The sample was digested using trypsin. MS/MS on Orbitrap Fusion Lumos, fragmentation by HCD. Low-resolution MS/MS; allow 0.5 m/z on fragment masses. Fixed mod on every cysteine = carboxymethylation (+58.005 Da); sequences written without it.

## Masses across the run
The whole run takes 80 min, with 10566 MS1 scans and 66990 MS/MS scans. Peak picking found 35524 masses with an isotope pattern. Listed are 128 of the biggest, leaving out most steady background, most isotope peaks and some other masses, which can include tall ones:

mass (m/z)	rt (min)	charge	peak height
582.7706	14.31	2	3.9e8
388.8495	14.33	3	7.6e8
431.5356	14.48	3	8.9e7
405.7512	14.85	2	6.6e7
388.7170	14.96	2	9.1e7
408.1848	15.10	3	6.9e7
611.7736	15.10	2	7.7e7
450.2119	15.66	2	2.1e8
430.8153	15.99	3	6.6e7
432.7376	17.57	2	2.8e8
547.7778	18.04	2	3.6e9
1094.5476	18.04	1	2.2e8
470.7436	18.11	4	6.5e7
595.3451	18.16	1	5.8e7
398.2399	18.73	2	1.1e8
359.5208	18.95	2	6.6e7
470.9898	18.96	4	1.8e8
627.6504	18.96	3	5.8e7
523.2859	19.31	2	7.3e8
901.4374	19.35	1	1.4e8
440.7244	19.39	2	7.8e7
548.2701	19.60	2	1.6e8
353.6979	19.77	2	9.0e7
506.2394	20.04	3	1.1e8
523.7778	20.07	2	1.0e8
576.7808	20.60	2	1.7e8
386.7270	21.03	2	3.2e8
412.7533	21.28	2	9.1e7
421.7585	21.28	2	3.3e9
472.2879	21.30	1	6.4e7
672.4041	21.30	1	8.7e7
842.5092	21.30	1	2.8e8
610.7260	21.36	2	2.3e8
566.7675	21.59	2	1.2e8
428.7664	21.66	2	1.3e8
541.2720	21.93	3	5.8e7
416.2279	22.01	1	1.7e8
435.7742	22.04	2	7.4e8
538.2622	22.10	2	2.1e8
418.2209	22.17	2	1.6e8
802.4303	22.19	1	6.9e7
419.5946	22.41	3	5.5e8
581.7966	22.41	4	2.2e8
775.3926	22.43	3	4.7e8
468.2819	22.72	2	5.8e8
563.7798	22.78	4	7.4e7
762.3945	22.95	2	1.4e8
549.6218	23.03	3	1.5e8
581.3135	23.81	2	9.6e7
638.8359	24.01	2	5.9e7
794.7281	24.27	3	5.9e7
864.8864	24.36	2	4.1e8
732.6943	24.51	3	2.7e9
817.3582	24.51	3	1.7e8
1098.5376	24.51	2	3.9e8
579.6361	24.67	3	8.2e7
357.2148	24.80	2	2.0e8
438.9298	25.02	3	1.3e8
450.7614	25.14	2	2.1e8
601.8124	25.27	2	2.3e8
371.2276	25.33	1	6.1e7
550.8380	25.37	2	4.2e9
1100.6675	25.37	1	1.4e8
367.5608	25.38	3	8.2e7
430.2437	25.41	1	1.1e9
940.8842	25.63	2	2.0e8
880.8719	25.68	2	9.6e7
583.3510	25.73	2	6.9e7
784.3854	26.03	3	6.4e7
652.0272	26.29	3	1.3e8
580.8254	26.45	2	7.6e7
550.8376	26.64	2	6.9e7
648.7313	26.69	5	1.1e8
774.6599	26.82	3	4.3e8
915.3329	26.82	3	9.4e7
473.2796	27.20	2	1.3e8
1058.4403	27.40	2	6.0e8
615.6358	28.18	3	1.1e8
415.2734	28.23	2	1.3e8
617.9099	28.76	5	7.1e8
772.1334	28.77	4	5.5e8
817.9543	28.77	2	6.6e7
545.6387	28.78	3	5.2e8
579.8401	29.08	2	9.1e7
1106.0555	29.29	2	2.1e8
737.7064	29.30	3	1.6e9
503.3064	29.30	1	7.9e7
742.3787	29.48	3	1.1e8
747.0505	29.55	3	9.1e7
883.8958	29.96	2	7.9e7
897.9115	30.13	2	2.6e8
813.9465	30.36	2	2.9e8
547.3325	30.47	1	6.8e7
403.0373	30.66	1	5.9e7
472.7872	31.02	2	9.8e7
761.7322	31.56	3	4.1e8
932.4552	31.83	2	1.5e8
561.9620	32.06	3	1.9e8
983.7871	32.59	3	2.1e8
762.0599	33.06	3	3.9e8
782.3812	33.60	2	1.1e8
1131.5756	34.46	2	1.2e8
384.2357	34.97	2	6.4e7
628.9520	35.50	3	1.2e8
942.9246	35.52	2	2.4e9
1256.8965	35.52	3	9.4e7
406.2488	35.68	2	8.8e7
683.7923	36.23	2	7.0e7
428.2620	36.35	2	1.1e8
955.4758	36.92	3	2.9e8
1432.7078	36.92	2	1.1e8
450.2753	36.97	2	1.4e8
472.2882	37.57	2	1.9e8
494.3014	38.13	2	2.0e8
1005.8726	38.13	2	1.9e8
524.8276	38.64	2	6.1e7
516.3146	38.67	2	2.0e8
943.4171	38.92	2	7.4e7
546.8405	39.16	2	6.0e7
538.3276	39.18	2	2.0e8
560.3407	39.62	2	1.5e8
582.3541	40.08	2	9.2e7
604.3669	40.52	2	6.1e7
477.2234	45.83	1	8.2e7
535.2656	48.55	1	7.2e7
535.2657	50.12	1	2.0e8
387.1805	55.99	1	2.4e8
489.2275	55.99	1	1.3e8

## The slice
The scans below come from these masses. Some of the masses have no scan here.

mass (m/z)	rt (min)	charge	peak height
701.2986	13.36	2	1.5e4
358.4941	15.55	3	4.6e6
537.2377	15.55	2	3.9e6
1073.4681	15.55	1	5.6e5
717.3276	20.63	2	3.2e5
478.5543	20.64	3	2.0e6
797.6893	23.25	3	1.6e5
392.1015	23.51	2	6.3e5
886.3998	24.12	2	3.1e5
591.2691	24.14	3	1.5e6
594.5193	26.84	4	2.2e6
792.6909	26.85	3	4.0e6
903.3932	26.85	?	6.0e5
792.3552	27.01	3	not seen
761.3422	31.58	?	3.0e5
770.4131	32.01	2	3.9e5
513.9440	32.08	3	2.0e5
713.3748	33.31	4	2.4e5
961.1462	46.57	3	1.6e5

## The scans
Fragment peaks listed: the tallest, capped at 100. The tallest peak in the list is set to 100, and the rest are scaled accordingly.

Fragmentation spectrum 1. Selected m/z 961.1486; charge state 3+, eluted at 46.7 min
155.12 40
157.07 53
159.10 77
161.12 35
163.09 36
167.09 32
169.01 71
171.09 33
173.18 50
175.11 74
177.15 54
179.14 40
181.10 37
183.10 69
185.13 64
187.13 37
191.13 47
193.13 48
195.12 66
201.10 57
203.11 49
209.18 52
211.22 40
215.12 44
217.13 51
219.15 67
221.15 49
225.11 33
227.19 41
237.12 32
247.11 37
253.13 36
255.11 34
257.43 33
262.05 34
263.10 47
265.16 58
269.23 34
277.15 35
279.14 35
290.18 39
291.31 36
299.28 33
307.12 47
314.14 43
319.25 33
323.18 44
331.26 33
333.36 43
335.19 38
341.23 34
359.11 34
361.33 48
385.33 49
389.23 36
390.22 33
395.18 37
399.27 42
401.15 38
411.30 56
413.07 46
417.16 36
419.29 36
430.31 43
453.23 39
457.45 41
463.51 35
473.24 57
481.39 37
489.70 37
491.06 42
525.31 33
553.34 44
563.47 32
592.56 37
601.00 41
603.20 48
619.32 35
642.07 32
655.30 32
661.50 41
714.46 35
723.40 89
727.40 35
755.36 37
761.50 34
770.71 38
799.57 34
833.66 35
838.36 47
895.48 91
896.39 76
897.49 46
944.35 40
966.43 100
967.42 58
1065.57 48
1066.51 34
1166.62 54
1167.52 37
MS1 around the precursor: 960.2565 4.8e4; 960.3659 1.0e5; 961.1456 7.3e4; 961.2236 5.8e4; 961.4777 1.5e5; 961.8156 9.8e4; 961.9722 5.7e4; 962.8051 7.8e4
Interpretation: not identified

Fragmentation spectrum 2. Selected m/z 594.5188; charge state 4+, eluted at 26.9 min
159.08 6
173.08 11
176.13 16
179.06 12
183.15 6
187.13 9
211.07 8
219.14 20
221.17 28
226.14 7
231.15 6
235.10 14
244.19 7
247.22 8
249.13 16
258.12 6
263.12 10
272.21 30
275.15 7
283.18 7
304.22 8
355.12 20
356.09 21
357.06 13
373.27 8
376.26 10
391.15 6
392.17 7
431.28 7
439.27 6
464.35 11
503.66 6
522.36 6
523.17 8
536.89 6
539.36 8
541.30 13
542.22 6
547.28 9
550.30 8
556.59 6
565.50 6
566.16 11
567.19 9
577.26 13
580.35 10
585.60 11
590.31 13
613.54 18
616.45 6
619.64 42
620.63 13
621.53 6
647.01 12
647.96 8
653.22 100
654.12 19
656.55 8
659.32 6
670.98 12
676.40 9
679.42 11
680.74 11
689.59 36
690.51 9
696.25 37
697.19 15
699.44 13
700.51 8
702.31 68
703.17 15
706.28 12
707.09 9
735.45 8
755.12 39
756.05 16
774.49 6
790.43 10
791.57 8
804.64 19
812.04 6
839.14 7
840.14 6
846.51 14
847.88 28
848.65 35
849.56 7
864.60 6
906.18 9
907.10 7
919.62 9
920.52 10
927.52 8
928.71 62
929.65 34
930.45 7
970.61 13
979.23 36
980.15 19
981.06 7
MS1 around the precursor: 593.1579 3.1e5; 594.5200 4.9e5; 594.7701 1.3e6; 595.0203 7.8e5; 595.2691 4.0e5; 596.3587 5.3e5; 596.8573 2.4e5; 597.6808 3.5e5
Interpretation: GDVFTCSVMHEALHNHYTQK (confident, 99%)
Ion assignments:
m/z 173.08: b2
m/z 244.19: a3
m/z 258.12: y2-NH3
m/z 272.21: b3
m/z 275.15: y2
m/z 376.26: y3
m/z 464.35: y7 2+
m/z 539.36: y4
m/z 590.31: precursor-H2O 4+
m/z 619.64: y15 3+
m/z 653.22: y16 3+
m/z 676.40: y5
m/z 689.59: y11 2+
m/z 702.31: y17 3+
m/z 755.12: y12 2+
m/z 790.43: y6
m/z 804.64: y13 2+
m/z 847.88: y14 2+
m/z 927.52: y7
m/z 928.71: y15 2+
m/z 979.23: y16 2+

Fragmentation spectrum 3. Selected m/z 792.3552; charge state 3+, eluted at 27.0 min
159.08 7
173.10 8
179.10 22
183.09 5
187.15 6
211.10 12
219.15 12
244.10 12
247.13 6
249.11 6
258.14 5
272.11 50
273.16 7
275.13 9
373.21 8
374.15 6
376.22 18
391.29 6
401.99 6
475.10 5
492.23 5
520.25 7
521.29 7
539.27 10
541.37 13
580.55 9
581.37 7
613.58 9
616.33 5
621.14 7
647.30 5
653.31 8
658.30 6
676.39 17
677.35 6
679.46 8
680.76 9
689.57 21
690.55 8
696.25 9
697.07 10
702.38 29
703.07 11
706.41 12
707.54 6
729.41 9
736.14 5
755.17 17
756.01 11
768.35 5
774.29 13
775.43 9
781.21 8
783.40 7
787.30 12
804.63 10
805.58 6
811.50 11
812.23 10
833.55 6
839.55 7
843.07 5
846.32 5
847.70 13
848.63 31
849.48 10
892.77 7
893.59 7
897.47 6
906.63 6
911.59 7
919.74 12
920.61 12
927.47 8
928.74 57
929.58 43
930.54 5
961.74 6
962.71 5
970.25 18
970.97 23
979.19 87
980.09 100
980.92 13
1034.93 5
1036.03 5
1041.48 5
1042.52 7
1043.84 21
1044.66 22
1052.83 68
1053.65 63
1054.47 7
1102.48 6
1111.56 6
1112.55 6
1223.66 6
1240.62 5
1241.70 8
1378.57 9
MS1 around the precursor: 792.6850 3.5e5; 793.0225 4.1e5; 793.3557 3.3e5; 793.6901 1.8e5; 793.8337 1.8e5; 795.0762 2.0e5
Same neutral mass as scan 2, in a different charge state and at about the same time. The peaks in common include that scan's y5, y7, y11 2+, y12 2+, y13 2+, y15 2+, y16 2+ and y17 3+.
Interpretation: GDVFTCSVMHEALHNHYTQK (confident, 99%)
Ion assignments:
m/z 173.10: b2
m/z 244.10: a3
m/z 258.14: y2-NH3
m/z 272.11: b3
m/z 275.13: y2
m/z 376.22: y3
m/z 520.25: b5
m/z 539.27: y4
m/z 658.30: y5-H2O
m/z 676.39: y5
m/z 677.35: y5 13C
m/z 689.57: y11 2+
m/z 702.38: y17 3+
m/z 755.17: y12 2+
m/z 768.35: b7
m/z 804.63: y13 2+
m/z 927.47: y7
m/z 928.74: y15 2+
m/z 979.19: y16 2+
m/z 1052.83: y17 2+
m/z 1111.56: y9
m/z 1240.62: y10

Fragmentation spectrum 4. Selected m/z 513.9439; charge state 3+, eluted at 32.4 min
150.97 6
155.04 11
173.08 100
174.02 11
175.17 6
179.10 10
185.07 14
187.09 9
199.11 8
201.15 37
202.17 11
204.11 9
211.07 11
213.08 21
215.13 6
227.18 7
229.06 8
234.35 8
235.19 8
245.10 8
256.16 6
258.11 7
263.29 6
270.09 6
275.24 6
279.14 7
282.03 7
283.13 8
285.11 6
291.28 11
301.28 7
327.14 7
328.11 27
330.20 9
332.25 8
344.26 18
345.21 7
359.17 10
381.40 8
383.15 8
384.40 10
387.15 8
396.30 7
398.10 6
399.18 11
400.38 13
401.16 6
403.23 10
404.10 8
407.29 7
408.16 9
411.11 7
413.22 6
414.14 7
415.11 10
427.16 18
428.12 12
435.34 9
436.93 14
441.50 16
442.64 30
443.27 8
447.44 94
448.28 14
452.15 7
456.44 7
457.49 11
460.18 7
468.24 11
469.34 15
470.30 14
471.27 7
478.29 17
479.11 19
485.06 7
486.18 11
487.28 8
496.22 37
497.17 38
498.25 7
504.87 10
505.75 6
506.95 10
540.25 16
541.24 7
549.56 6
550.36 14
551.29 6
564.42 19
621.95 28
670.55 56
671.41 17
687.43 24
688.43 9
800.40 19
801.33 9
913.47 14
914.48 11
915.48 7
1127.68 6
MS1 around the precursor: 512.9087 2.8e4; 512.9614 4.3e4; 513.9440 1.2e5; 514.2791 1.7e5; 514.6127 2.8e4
Interpretation: SLPDDVLLHFAGAGK (confident, 99%)
Ion assignments:
m/z 173.08: a2
m/z 187.09: y2-NH3
m/z 201.15: b2
m/z 204.11: y2
m/z 275.24: y3
m/z 332.25: y4
m/z 344.26: y7 2+
m/z 403.23: y5
m/z 413.22: b4
m/z 415.11: y12 3+
m/z 427.16: b8 2+
m/z 447.44: y13 3+
m/z 457.49: y9 2+
m/z 496.22: b9 2+
m/z 506.95: y10 2+
m/z 550.36: y6
m/z 551.29: y6 13C
m/z 564.42: y11 2+
m/z 621.95: y12 2+
m/z 670.55: y13 2+
m/z 687.43: y7
m/z 688.43: y7 13C
m/z 800.40: y8
m/z 801.33: y8 13C
m/z 913.47: y9
m/z 1127.68: y11

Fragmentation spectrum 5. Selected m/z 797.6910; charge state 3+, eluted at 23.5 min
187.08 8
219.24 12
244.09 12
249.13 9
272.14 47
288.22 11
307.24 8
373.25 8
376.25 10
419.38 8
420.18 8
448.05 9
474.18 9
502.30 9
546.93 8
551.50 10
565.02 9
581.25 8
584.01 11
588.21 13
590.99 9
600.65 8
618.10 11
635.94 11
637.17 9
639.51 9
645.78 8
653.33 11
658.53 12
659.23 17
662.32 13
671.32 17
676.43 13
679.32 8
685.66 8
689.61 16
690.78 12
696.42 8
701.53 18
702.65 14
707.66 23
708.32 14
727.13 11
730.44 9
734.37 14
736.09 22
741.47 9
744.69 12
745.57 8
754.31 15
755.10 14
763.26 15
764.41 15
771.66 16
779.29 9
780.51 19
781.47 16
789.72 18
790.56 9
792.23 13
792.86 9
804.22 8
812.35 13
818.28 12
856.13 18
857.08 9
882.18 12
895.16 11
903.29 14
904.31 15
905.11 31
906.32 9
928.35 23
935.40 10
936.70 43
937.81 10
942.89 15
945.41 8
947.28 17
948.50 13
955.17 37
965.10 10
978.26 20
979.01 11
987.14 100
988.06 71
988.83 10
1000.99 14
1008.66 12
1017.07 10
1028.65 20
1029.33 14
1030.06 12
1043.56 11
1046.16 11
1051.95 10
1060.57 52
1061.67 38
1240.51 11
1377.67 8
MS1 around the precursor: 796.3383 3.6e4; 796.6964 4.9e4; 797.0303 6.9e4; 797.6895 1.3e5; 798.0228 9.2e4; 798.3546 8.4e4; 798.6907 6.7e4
Against scan 2, the neutral mass is about 16.01 Da heavier. Recurring here: scan 2's b3, y3 and y11 2+. Shifted by that mass, divided by the ion's charge: that scan's y13 2+ to 812.35, y14 2+ to 856.13, y15 2+ to 936.70, y16 2+ to 987.14.
Interpretation: GDVFTCSVM(ox)HEALHNHYTQK (confident, 98%)
Ion assignments:
m/z 244.09: a3
m/z 272.14: b3
m/z 376.25: y3
m/z 419.38: b4
m/z 502.30: b5-H2O
m/z 676.43: y5 or b12 2+
m/z 689.61: y11 2+
m/z 804.22: y13-NH3 2+
m/z 812.35: y13 2+
m/z 856.13: y14 2+
m/z 936.70: y15 2+
m/z 987.14: y16 2+
m/z 1008.66: b17 2+
m/z 1060.57: y17 2+
m/z 1240.51: y10
m/z 1377.67: y11

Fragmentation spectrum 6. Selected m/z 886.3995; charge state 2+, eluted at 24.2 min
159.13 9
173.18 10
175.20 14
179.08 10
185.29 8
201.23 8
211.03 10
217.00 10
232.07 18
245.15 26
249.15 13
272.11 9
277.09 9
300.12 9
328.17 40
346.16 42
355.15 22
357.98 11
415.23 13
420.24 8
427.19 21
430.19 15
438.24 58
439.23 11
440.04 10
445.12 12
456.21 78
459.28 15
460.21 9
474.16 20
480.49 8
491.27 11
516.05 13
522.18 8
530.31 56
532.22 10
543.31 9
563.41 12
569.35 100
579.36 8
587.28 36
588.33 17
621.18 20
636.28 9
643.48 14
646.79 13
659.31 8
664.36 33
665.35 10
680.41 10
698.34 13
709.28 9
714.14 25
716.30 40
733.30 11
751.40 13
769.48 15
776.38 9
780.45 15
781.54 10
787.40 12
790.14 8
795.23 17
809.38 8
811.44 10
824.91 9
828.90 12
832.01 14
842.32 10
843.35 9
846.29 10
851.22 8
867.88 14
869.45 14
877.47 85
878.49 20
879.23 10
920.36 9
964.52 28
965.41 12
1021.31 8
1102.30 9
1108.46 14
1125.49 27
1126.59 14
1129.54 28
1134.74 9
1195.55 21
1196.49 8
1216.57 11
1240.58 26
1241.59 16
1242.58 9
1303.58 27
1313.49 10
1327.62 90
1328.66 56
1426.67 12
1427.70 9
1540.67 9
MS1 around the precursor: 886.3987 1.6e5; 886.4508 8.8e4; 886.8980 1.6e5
Interpretation: DETVSDCSPHIANIGR (confident, 99%)
Ion assignments:
m/z 175.20: y1
m/z 217.00: a2
m/z 232.07: y2
m/z 245.15: b2
m/z 328.17: b3-H2O or y3-NH3
m/z 346.16: b3
m/z 427.19: b4-H2O
m/z 445.12: b4
m/z 459.28: y4
m/z 530.31: y5
m/z 532.22: b5
m/z 563.41: y10 2+
m/z 643.48: y6
m/z 664.36: y12 2+
m/z 780.45: y7
m/z 790.14: b7-H2O
m/z 828.90: y15 2+
m/z 964.52: y9
m/z 965.41: y9 13C
m/z 1125.49: y10
m/z 1126.59: y10 13C
m/z 1129.54: b10
m/z 1240.58: y11
m/z 1241.59: y11 13C
m/z 1313.49: b12
m/z 1327.62: y12
m/z 1328.66: y12 13C
m/z 1426.67: y13
m/z 1427.70: y13 13C
m/z 1540.67: b14

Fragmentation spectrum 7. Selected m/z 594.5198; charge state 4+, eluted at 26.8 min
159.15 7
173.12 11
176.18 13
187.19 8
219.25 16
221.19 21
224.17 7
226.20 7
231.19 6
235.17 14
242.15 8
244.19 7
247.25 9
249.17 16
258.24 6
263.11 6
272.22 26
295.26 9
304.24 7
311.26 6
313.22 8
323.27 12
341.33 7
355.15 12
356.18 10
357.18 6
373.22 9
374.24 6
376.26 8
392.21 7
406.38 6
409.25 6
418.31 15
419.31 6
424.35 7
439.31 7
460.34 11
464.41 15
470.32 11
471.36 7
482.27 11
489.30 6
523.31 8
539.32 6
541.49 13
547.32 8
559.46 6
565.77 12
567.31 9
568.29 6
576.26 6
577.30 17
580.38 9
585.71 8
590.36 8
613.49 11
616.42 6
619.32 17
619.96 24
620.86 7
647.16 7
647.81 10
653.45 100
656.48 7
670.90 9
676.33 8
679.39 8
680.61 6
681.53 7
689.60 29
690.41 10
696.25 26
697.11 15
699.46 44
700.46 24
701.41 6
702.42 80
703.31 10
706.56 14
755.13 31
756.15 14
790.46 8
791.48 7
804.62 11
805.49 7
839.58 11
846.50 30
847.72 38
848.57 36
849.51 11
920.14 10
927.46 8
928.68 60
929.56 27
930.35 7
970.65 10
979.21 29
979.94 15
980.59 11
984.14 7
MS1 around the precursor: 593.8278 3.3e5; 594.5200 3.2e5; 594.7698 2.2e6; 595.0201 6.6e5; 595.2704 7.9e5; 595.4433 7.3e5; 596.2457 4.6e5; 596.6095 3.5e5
The same precursor as scan 2 and at about the same time. The peaks in common include that scan's y7 2+, y11 2+, y12 2+, y13 2+, y14 2+, y15 2+, y16 2+ and y17 3+.
Interpretation: GDVFTCSVMHEALHNHYTQK (confident, 99%)
Ion assignments:
m/z 173.12: b2
m/z 244.19: a3
m/z 272.22: b3
m/z 376.26: y3
m/z 464.41: y7 2+
m/z 539.32: y4
m/z 676.33: y5
m/z 689.60: y11 2+
m/z 702.42: y17 3+
m/z 755.13: y12 2+
m/z 790.46: y6
m/z 804.62: y13 2+
m/z 847.72: y14 2+
m/z 927.46: y7
m/z 928.68: y15 2+
m/z 979.21: y16 2+

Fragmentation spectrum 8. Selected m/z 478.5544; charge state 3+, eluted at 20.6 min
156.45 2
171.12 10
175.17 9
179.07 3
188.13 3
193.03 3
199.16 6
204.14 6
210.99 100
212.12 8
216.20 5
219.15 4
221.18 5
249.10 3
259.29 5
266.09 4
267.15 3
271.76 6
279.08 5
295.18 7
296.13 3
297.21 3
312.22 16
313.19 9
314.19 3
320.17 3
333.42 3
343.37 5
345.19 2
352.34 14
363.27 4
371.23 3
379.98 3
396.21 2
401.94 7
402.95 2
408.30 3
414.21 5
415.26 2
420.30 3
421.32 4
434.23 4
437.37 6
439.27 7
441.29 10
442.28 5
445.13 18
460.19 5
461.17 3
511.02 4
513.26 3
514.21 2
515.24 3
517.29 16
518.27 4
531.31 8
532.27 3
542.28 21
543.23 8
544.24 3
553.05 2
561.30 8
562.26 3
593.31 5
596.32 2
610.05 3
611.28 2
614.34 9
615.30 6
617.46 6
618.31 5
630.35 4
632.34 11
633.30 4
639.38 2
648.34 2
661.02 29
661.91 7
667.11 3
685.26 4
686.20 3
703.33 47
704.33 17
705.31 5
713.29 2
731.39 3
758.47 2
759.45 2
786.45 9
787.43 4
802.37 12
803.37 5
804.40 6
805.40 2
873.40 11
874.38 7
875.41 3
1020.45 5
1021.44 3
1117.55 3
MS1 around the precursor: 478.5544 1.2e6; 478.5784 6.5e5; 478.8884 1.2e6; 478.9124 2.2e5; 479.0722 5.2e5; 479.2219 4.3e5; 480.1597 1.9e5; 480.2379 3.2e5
Interpretation: TPNTFAVCTEHR (confident, 99%)
Ion assignments:
m/z 171.12: a2
m/z 175.17: y1
m/z 199.16: b2
m/z 312.22: y2
m/z 352.34: y5 2+
m/z 396.21: b4-H2O
m/z 414.21: b4
m/z 441.29: y3
m/z 445.13: y11 3+
m/z 542.28: y4
m/z 543.23: y4 13C
m/z 561.30: b5 or y9 2+
m/z 614.34: b6-H2O
m/z 630.35: b11 2+
m/z 632.34: b6
m/z 633.30: b6 13C
m/z 685.26: y5-H2O
m/z 703.33: y5
m/z 704.33: y5 13C
m/z 731.39: b7
m/z 802.37: y6
m/z 803.37: y6 13C
m/z 873.40: y7
m/z 1020.45: y8
m/z 1021.44: y8 13C

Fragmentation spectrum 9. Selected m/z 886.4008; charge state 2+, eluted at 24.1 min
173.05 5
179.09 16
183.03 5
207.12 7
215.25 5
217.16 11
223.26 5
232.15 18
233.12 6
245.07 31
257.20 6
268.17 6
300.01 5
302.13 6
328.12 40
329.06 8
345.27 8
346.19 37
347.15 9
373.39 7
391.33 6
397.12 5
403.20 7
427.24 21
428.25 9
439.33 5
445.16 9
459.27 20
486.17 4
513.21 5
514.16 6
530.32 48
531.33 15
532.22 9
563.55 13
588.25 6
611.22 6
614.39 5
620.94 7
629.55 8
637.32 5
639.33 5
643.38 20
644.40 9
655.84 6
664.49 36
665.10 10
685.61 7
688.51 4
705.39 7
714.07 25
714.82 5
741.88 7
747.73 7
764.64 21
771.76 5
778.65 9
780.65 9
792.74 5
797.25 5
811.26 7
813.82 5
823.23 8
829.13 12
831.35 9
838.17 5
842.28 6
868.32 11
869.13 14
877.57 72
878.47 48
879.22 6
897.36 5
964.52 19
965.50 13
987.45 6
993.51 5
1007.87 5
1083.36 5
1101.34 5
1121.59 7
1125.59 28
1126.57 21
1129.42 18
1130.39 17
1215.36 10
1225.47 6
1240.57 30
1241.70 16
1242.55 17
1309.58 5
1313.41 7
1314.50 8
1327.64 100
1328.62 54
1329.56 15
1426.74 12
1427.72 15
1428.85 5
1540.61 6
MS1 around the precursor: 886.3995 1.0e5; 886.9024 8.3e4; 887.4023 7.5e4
The same precursor as scan 6 and at about the same time. The peaks in common include scan 6's y9, y10, y10 2+, y11, y12, y12 2+, y13 and y15 2+.
Interpretation: DETVSDCSPHIANIGR (confident, 99%)
Ion assignments:
m/z 217.16: a2
m/z 232.15: y2
m/z 245.07: b2
m/z 328.12: b3-H2O
m/z 345.27: y3
m/z 346.19: b3
m/z 427.24: b4-H2O
m/z 439.33: y8 2+
m/z 445.16: b4
m/z 459.27: y4
m/z 513.21: y5-NH3
m/z 514.16: b5-H2O
m/z 530.32: y5
m/z 531.33: y5 13C
m/z 532.22: b5
m/z 563.55: y10 2+
m/z 620.94: y11 2+
m/z 643.38: y6
m/z 644.40: y6 13C
m/z 664.49: y12 2+
m/z 714.07: y13 2+
m/z 764.64: y14 2+
m/z 780.65: y7
m/z 829.13: y15 2+
m/z 964.52: y9
m/z 965.50: y9 13C
m/z 1125.59: y10
m/z 1126.57: y10 13C
m/z 1129.42: b10
m/z 1240.57: y11
m/z 1241.70: y11 13C
m/z 1242.55: b11
m/z 1309.58: y12-H2O
m/z 1313.41: b12
m/z 1327.64: y12
m/z 1328.62: y12 13C
m/z 1426.74: y13
m/z 1427.72: b13
m/z 1428.85: b13 13C
m/z 1540.61: b14

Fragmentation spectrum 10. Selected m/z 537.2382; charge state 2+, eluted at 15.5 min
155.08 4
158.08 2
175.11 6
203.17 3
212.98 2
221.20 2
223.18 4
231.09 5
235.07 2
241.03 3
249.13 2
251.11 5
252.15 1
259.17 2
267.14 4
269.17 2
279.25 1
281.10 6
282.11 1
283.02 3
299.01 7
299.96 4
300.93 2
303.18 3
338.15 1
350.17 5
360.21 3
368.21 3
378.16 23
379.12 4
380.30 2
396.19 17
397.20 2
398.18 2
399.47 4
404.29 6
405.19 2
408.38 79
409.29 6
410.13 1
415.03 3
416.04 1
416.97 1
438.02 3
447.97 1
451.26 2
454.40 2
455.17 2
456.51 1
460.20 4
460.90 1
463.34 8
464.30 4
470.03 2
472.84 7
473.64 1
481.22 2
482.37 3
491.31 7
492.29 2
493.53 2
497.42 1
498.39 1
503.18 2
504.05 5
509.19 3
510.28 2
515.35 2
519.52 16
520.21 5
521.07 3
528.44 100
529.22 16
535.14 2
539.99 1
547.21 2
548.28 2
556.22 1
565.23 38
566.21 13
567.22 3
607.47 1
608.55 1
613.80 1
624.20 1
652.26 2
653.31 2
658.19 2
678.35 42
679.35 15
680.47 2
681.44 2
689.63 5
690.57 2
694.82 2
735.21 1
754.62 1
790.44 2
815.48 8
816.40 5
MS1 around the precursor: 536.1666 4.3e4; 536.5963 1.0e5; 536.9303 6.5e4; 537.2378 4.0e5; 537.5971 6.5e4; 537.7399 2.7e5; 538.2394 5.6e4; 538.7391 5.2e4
Interpretation: EEHLCTQR (confident, 99%)
Ion assignments:
m/z 175.11: y1
m/z 231.09: a2
m/z 241.03: b2-H2O
m/z 303.18: y2
m/z 368.21: a3
m/z 378.16: b3-H2O
m/z 379.12: b3-H2O 13C
m/z 396.19: b3
m/z 397.20: b3 13C
m/z 404.29: y3
m/z 405.19: y3 13C
m/z 408.38: y6 2+
m/z 481.22: a4
m/z 491.31: b4-H2O
m/z 492.29: b4-H2O 13C
m/z 509.19: b4
m/z 528.44: precursor-H2O 2+
m/z 565.23: y4
m/z 566.21: y4 13C
m/z 652.26: b5-H2O
m/z 678.35: y5
m/z 679.35: y5 13C
m/z 815.48: y6
m/z 816.40: y6 13C

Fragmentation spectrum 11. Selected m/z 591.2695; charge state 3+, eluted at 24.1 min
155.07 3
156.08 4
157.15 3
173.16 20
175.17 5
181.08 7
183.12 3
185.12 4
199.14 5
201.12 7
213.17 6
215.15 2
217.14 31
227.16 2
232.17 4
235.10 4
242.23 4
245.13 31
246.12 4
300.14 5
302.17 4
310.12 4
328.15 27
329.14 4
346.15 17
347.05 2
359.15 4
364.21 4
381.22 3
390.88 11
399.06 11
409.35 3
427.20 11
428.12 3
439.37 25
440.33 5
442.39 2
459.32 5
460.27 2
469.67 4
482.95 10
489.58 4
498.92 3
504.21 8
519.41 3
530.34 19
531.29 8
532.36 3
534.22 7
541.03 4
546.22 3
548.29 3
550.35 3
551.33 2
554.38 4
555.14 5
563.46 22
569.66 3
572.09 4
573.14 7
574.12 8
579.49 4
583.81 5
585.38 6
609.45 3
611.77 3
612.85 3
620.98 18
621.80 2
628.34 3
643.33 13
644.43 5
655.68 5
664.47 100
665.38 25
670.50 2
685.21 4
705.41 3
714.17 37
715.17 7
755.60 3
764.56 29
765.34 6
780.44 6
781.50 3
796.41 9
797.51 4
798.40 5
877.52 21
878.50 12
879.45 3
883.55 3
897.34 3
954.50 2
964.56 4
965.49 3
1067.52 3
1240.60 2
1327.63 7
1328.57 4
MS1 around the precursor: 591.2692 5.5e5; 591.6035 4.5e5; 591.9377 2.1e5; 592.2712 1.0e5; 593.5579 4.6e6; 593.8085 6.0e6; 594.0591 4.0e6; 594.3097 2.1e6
Same neutral mass as scan 9, at another charge and at about the same time. Shared peaks include that scan's y7, y9, y10 2+, y11, y11 2+, y12, y12 2+ and y14 2+.
Interpretation: DETVSDCSPHIANIGR (confident, 99%)
Ion assignments:
m/z 173.16: y3 2+
m/z 175.17: y1
m/z 215.15: y2-NH3
m/z 217.14: a2
m/z 232.17: y2
m/z 245.13: b2
m/z 328.15: b3-H2O
m/z 346.15: b3
m/z 390.88: y7 2+
m/z 427.20: b4-H2O
m/z 428.12: b4-H2O 13C
m/z 439.37: y8 2+ or b8-H2O 2+
m/z 459.32: y4
m/z 482.95: y9 2+
m/z 504.21: a5 or y14-H2O 3+
m/z 530.34: y5
m/z 531.29: y5 13C
m/z 563.46: y10 2+
m/z 620.98: y11 2+
m/z 643.33: y6
m/z 644.43: y6 13C
m/z 664.47: y12 2+
m/z 714.17: y13 2+ or b13 2+
m/z 764.56: y14 2+
m/z 780.44: y7
m/z 781.50: y7 13C
m/z 877.52: y8
m/z 878.50: y8 13C
m/z 964.56: y9
m/z 965.49: y9 13C
m/z 1240.60: y11
m/z 1327.63: y12
m/z 1328.57: y12 13C

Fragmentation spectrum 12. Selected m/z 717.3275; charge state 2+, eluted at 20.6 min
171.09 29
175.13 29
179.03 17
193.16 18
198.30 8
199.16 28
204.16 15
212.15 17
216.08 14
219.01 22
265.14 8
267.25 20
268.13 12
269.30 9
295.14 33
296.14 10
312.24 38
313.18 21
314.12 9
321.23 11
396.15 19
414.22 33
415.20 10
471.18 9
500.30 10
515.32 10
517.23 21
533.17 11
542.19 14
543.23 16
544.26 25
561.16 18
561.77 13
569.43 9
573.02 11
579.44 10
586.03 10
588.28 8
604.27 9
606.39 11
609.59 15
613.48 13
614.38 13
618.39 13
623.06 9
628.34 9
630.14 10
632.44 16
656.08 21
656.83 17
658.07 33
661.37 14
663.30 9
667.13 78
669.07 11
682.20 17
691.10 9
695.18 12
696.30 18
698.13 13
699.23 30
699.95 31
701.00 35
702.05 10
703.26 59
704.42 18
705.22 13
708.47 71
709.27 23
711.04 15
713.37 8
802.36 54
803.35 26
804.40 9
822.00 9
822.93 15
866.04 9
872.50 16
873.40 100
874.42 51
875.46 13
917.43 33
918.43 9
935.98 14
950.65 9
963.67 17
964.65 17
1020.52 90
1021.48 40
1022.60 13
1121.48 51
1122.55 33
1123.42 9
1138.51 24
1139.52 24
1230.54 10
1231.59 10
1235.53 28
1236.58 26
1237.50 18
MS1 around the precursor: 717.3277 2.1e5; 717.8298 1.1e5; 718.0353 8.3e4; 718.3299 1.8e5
The same neutral mass as scan 8, in a different charge state and at about the same time. The peaks in common include that scan's b4, y1, y2, y4, y5, y6, y7 and y8.
Interpretation: TPNTFAVCTEHR (confident, 99%)
Ion assignments:
m/z 171.09: a2
m/z 175.13: y1
m/z 199.16: b2
m/z 295.14: b3-H2O
m/z 312.24: y2
m/z 313.18: b3
m/z 396.15: b4-H2O
m/z 414.22: b4
m/z 415.20: b4 13C
m/z 542.19: y4
m/z 543.23: b5-H2O
m/z 544.26: b5-NH3
m/z 561.16: b5 or y9 2+
m/z 614.38: b6-H2O
m/z 618.39: y10 2+
m/z 667.13: y11 2+
m/z 703.26: y5
m/z 704.42: y5 13C
m/z 708.47: precursor-H2O 2+
m/z 713.37: b7-H2O
m/z 802.36: y6
m/z 803.35: y6 13C
m/z 873.40: y7
m/z 874.42: y7 13C
m/z 1020.52: y8
m/z 1021.48: y8 13C
m/z 1121.48: y9
m/z 1235.53: y10
m/z 1236.58: y10 13C

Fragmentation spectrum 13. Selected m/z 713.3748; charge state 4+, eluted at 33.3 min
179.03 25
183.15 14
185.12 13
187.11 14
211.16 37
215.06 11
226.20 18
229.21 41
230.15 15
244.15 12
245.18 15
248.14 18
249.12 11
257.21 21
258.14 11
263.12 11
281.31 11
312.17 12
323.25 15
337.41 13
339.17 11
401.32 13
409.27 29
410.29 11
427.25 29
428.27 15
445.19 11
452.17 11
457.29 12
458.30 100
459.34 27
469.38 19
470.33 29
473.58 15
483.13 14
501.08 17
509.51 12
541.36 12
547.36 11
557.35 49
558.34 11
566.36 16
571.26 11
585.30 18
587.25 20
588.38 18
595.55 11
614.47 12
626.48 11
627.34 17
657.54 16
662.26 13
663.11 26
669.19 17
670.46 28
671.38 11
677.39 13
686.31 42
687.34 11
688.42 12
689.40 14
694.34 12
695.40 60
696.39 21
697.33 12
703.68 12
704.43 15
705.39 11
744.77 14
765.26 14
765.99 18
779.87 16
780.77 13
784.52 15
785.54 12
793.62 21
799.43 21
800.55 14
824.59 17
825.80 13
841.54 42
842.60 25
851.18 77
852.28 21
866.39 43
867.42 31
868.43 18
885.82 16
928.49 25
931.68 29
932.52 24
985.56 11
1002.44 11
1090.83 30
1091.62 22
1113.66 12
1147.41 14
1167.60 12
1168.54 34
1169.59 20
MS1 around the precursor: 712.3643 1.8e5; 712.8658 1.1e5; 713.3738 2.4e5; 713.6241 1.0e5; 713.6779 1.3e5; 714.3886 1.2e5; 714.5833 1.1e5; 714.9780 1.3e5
Interpretation: SRDVEVLEGKPIYVDCFGNLVPLTK at M+1 (confident, 98%)
Ion assignments:
m/z 244.15: b2
m/z 248.14: y2
m/z 458.30: y4
m/z 459.34: y4 13C
m/z 557.35: y5
m/z 558.34: y5 13C
m/z 587.25: b5
m/z 670.46: y6
m/z 671.38: y6 13C
m/z 686.31: b6
m/z 687.34: b6 13C
m/z 784.52: y7
m/z 793.62: b14 2+
m/z 799.43: b7
m/z 800.55: b7 13C
m/z 841.54: y8
m/z 842.60: y8 13C
m/z 851.18: b15 2+
m/z 928.49: b8
m/z 931.68: b16 2+
m/z 985.56: b9
m/z 1090.83: b19 2+
m/z 1113.66: b10

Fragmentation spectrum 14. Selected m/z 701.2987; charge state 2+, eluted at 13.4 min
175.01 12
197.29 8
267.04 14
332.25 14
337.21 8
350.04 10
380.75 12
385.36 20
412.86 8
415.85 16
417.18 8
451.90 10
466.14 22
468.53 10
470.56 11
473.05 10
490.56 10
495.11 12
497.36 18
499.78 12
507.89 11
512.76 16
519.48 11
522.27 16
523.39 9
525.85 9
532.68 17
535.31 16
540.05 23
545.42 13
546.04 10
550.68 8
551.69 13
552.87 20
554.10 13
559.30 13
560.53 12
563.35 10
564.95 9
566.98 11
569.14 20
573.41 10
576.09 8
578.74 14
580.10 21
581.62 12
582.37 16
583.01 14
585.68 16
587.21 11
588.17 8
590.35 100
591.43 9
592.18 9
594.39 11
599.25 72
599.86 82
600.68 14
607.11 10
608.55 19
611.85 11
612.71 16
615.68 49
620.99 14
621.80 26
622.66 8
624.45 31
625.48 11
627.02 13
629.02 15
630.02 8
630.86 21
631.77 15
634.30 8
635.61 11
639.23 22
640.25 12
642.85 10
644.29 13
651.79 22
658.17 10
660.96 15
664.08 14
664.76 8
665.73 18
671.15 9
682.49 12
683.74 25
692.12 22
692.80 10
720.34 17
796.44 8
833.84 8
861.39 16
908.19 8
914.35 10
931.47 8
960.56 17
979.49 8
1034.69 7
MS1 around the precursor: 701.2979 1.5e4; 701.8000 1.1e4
Interpretation: no reliable match

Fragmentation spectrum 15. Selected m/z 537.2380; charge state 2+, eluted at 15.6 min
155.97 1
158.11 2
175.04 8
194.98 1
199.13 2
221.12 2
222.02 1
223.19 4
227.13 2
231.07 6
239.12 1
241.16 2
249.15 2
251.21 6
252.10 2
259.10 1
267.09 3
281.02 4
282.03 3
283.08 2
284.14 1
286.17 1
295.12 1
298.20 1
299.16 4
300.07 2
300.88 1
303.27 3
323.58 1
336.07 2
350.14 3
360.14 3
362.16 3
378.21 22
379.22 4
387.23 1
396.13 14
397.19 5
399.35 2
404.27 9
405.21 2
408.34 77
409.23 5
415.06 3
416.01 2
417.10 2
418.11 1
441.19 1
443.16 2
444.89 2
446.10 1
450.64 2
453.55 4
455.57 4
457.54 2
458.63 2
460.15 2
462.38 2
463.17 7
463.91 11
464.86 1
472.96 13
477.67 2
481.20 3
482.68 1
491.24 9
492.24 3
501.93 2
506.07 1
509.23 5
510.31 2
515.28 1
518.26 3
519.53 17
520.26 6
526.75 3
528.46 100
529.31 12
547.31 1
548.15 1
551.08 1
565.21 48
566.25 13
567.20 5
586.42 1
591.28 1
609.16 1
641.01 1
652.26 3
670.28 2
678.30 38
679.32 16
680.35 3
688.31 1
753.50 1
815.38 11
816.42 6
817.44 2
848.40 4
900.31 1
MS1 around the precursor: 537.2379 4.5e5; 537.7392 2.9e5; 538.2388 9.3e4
The same precursor as scan 10 and at about the same time. The peaks in common include that scan's b4, y1, y2, y3, y4, y5, y6 and y6 2+.
Interpretation: EEHLCTQR (confident, 99%)
Ion assignments:
m/z 175.04: y1
m/z 231.07: a2
m/z 241.16: b2-H2O
m/z 303.27: y2
m/z 378.21: b3-H2O
m/z 379.22: b3-H2O 13C
m/z 396.13: b3
m/z 397.19: b3 13C
m/z 404.27: y3
m/z 405.21: y3 13C
m/z 408.34: y6 2+
m/z 463.91: y7-H2O 2+
m/z 472.96: y7 2+
m/z 481.20: a4
m/z 491.24: b4-H2O
m/z 492.24: b4-H2O 13C
m/z 509.23: b4
m/z 510.31: b4 13C
m/z 528.46: precursor-H2O 2+
m/z 565.21: y4
m/z 566.25: y4 13C
m/z 652.26: b5-H2O
m/z 678.30: y5
m/z 679.32: y5 13C
m/z 815.38: y6
m/z 816.42: y6 13C

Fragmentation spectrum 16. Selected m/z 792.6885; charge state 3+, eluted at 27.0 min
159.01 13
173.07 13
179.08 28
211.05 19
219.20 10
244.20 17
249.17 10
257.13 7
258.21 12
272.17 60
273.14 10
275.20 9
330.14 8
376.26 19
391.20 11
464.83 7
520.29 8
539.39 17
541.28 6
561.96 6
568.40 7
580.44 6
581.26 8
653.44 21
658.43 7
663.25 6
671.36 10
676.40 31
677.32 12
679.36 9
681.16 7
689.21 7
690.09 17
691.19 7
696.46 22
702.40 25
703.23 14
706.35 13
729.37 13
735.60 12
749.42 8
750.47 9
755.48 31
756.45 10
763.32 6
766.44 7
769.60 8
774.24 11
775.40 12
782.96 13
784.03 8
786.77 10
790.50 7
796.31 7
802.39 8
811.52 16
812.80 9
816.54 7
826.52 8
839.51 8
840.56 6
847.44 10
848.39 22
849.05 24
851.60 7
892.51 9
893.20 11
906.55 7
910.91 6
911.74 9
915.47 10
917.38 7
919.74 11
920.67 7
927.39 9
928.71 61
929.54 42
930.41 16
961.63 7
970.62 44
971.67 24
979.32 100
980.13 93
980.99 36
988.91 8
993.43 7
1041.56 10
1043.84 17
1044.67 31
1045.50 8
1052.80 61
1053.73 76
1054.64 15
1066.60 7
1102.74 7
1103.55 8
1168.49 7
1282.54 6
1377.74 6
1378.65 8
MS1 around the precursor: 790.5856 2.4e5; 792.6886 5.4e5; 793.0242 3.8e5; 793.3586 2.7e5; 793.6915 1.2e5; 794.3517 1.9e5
Compared with scan 7, the neutral mass is about 0.99 Da heavier. Shared peaks include scan 7's y3, y4, y5, y7 2+, y11 2+, y12 2+, y16 2+ and y17 3+.
Interpretation: GDVFTCSVMHEALHN(deam)HYTQK (fairly confident, 90%)
Ion assignments:
m/z 173.07: b2
m/z 244.20: a3
m/z 257.13: y2-H2O
m/z 258.21: y2-NH3
m/z 272.17: b3
m/z 275.20: y2
m/z 376.26: y3
m/z 391.20: a4
m/z 464.83: y7 2+
m/z 520.29: b5
m/z 539.39: y4
m/z 568.40: b10 2+
m/z 658.43: y5-H2O
m/z 663.25: b6-H2O
m/z 676.40: y5
m/z 677.32: y5 13C
m/z 690.09: y11 2+
m/z 702.40: y17 3+
m/z 735.60: y18 3+
m/z 755.48: y12 2+
m/z 786.77: precursor-H2O 3+
m/z 848.39: y14 2+
m/z 928.71: y15 2+ or y7
m/z 970.62: y16-H2O 2+
m/z 979.32: y16 2+
m/z 1041.56: y8
m/z 1052.80: y17 2+
m/z 1102.74: y18 2+
m/z 1378.65: y11

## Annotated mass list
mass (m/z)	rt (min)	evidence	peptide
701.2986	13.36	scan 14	unassigned
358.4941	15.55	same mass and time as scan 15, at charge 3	EEHLCTQR
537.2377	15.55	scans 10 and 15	EEHLCTQR
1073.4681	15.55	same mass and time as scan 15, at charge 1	EEHLCTQR
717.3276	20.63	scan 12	TPNTFAVCTEHR
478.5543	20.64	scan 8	TPNTFAVCTEHR
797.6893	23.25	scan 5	GDVFTCSVM(ox)HEALHNHYTQK
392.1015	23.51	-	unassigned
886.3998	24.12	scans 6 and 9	DETVSDCSPHIANIGR
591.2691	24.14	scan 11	DETVSDCSPHIANIGR
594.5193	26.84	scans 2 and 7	GDVFTCSVMHEALHNHYTQK
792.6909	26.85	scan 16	GDVFTCSVMHEALHN(deam)HYTQK
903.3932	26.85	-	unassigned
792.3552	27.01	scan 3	GDVFTCSVMHEALHNHYTQK
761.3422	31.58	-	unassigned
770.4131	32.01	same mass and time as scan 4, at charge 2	SLPDDVLLHFAGAGK
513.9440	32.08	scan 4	SLPDDVLLHFAGAGK
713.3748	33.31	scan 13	SRDVEVLEGKPIYVDCFGNLVPLTK at M+1
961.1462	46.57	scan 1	unassigned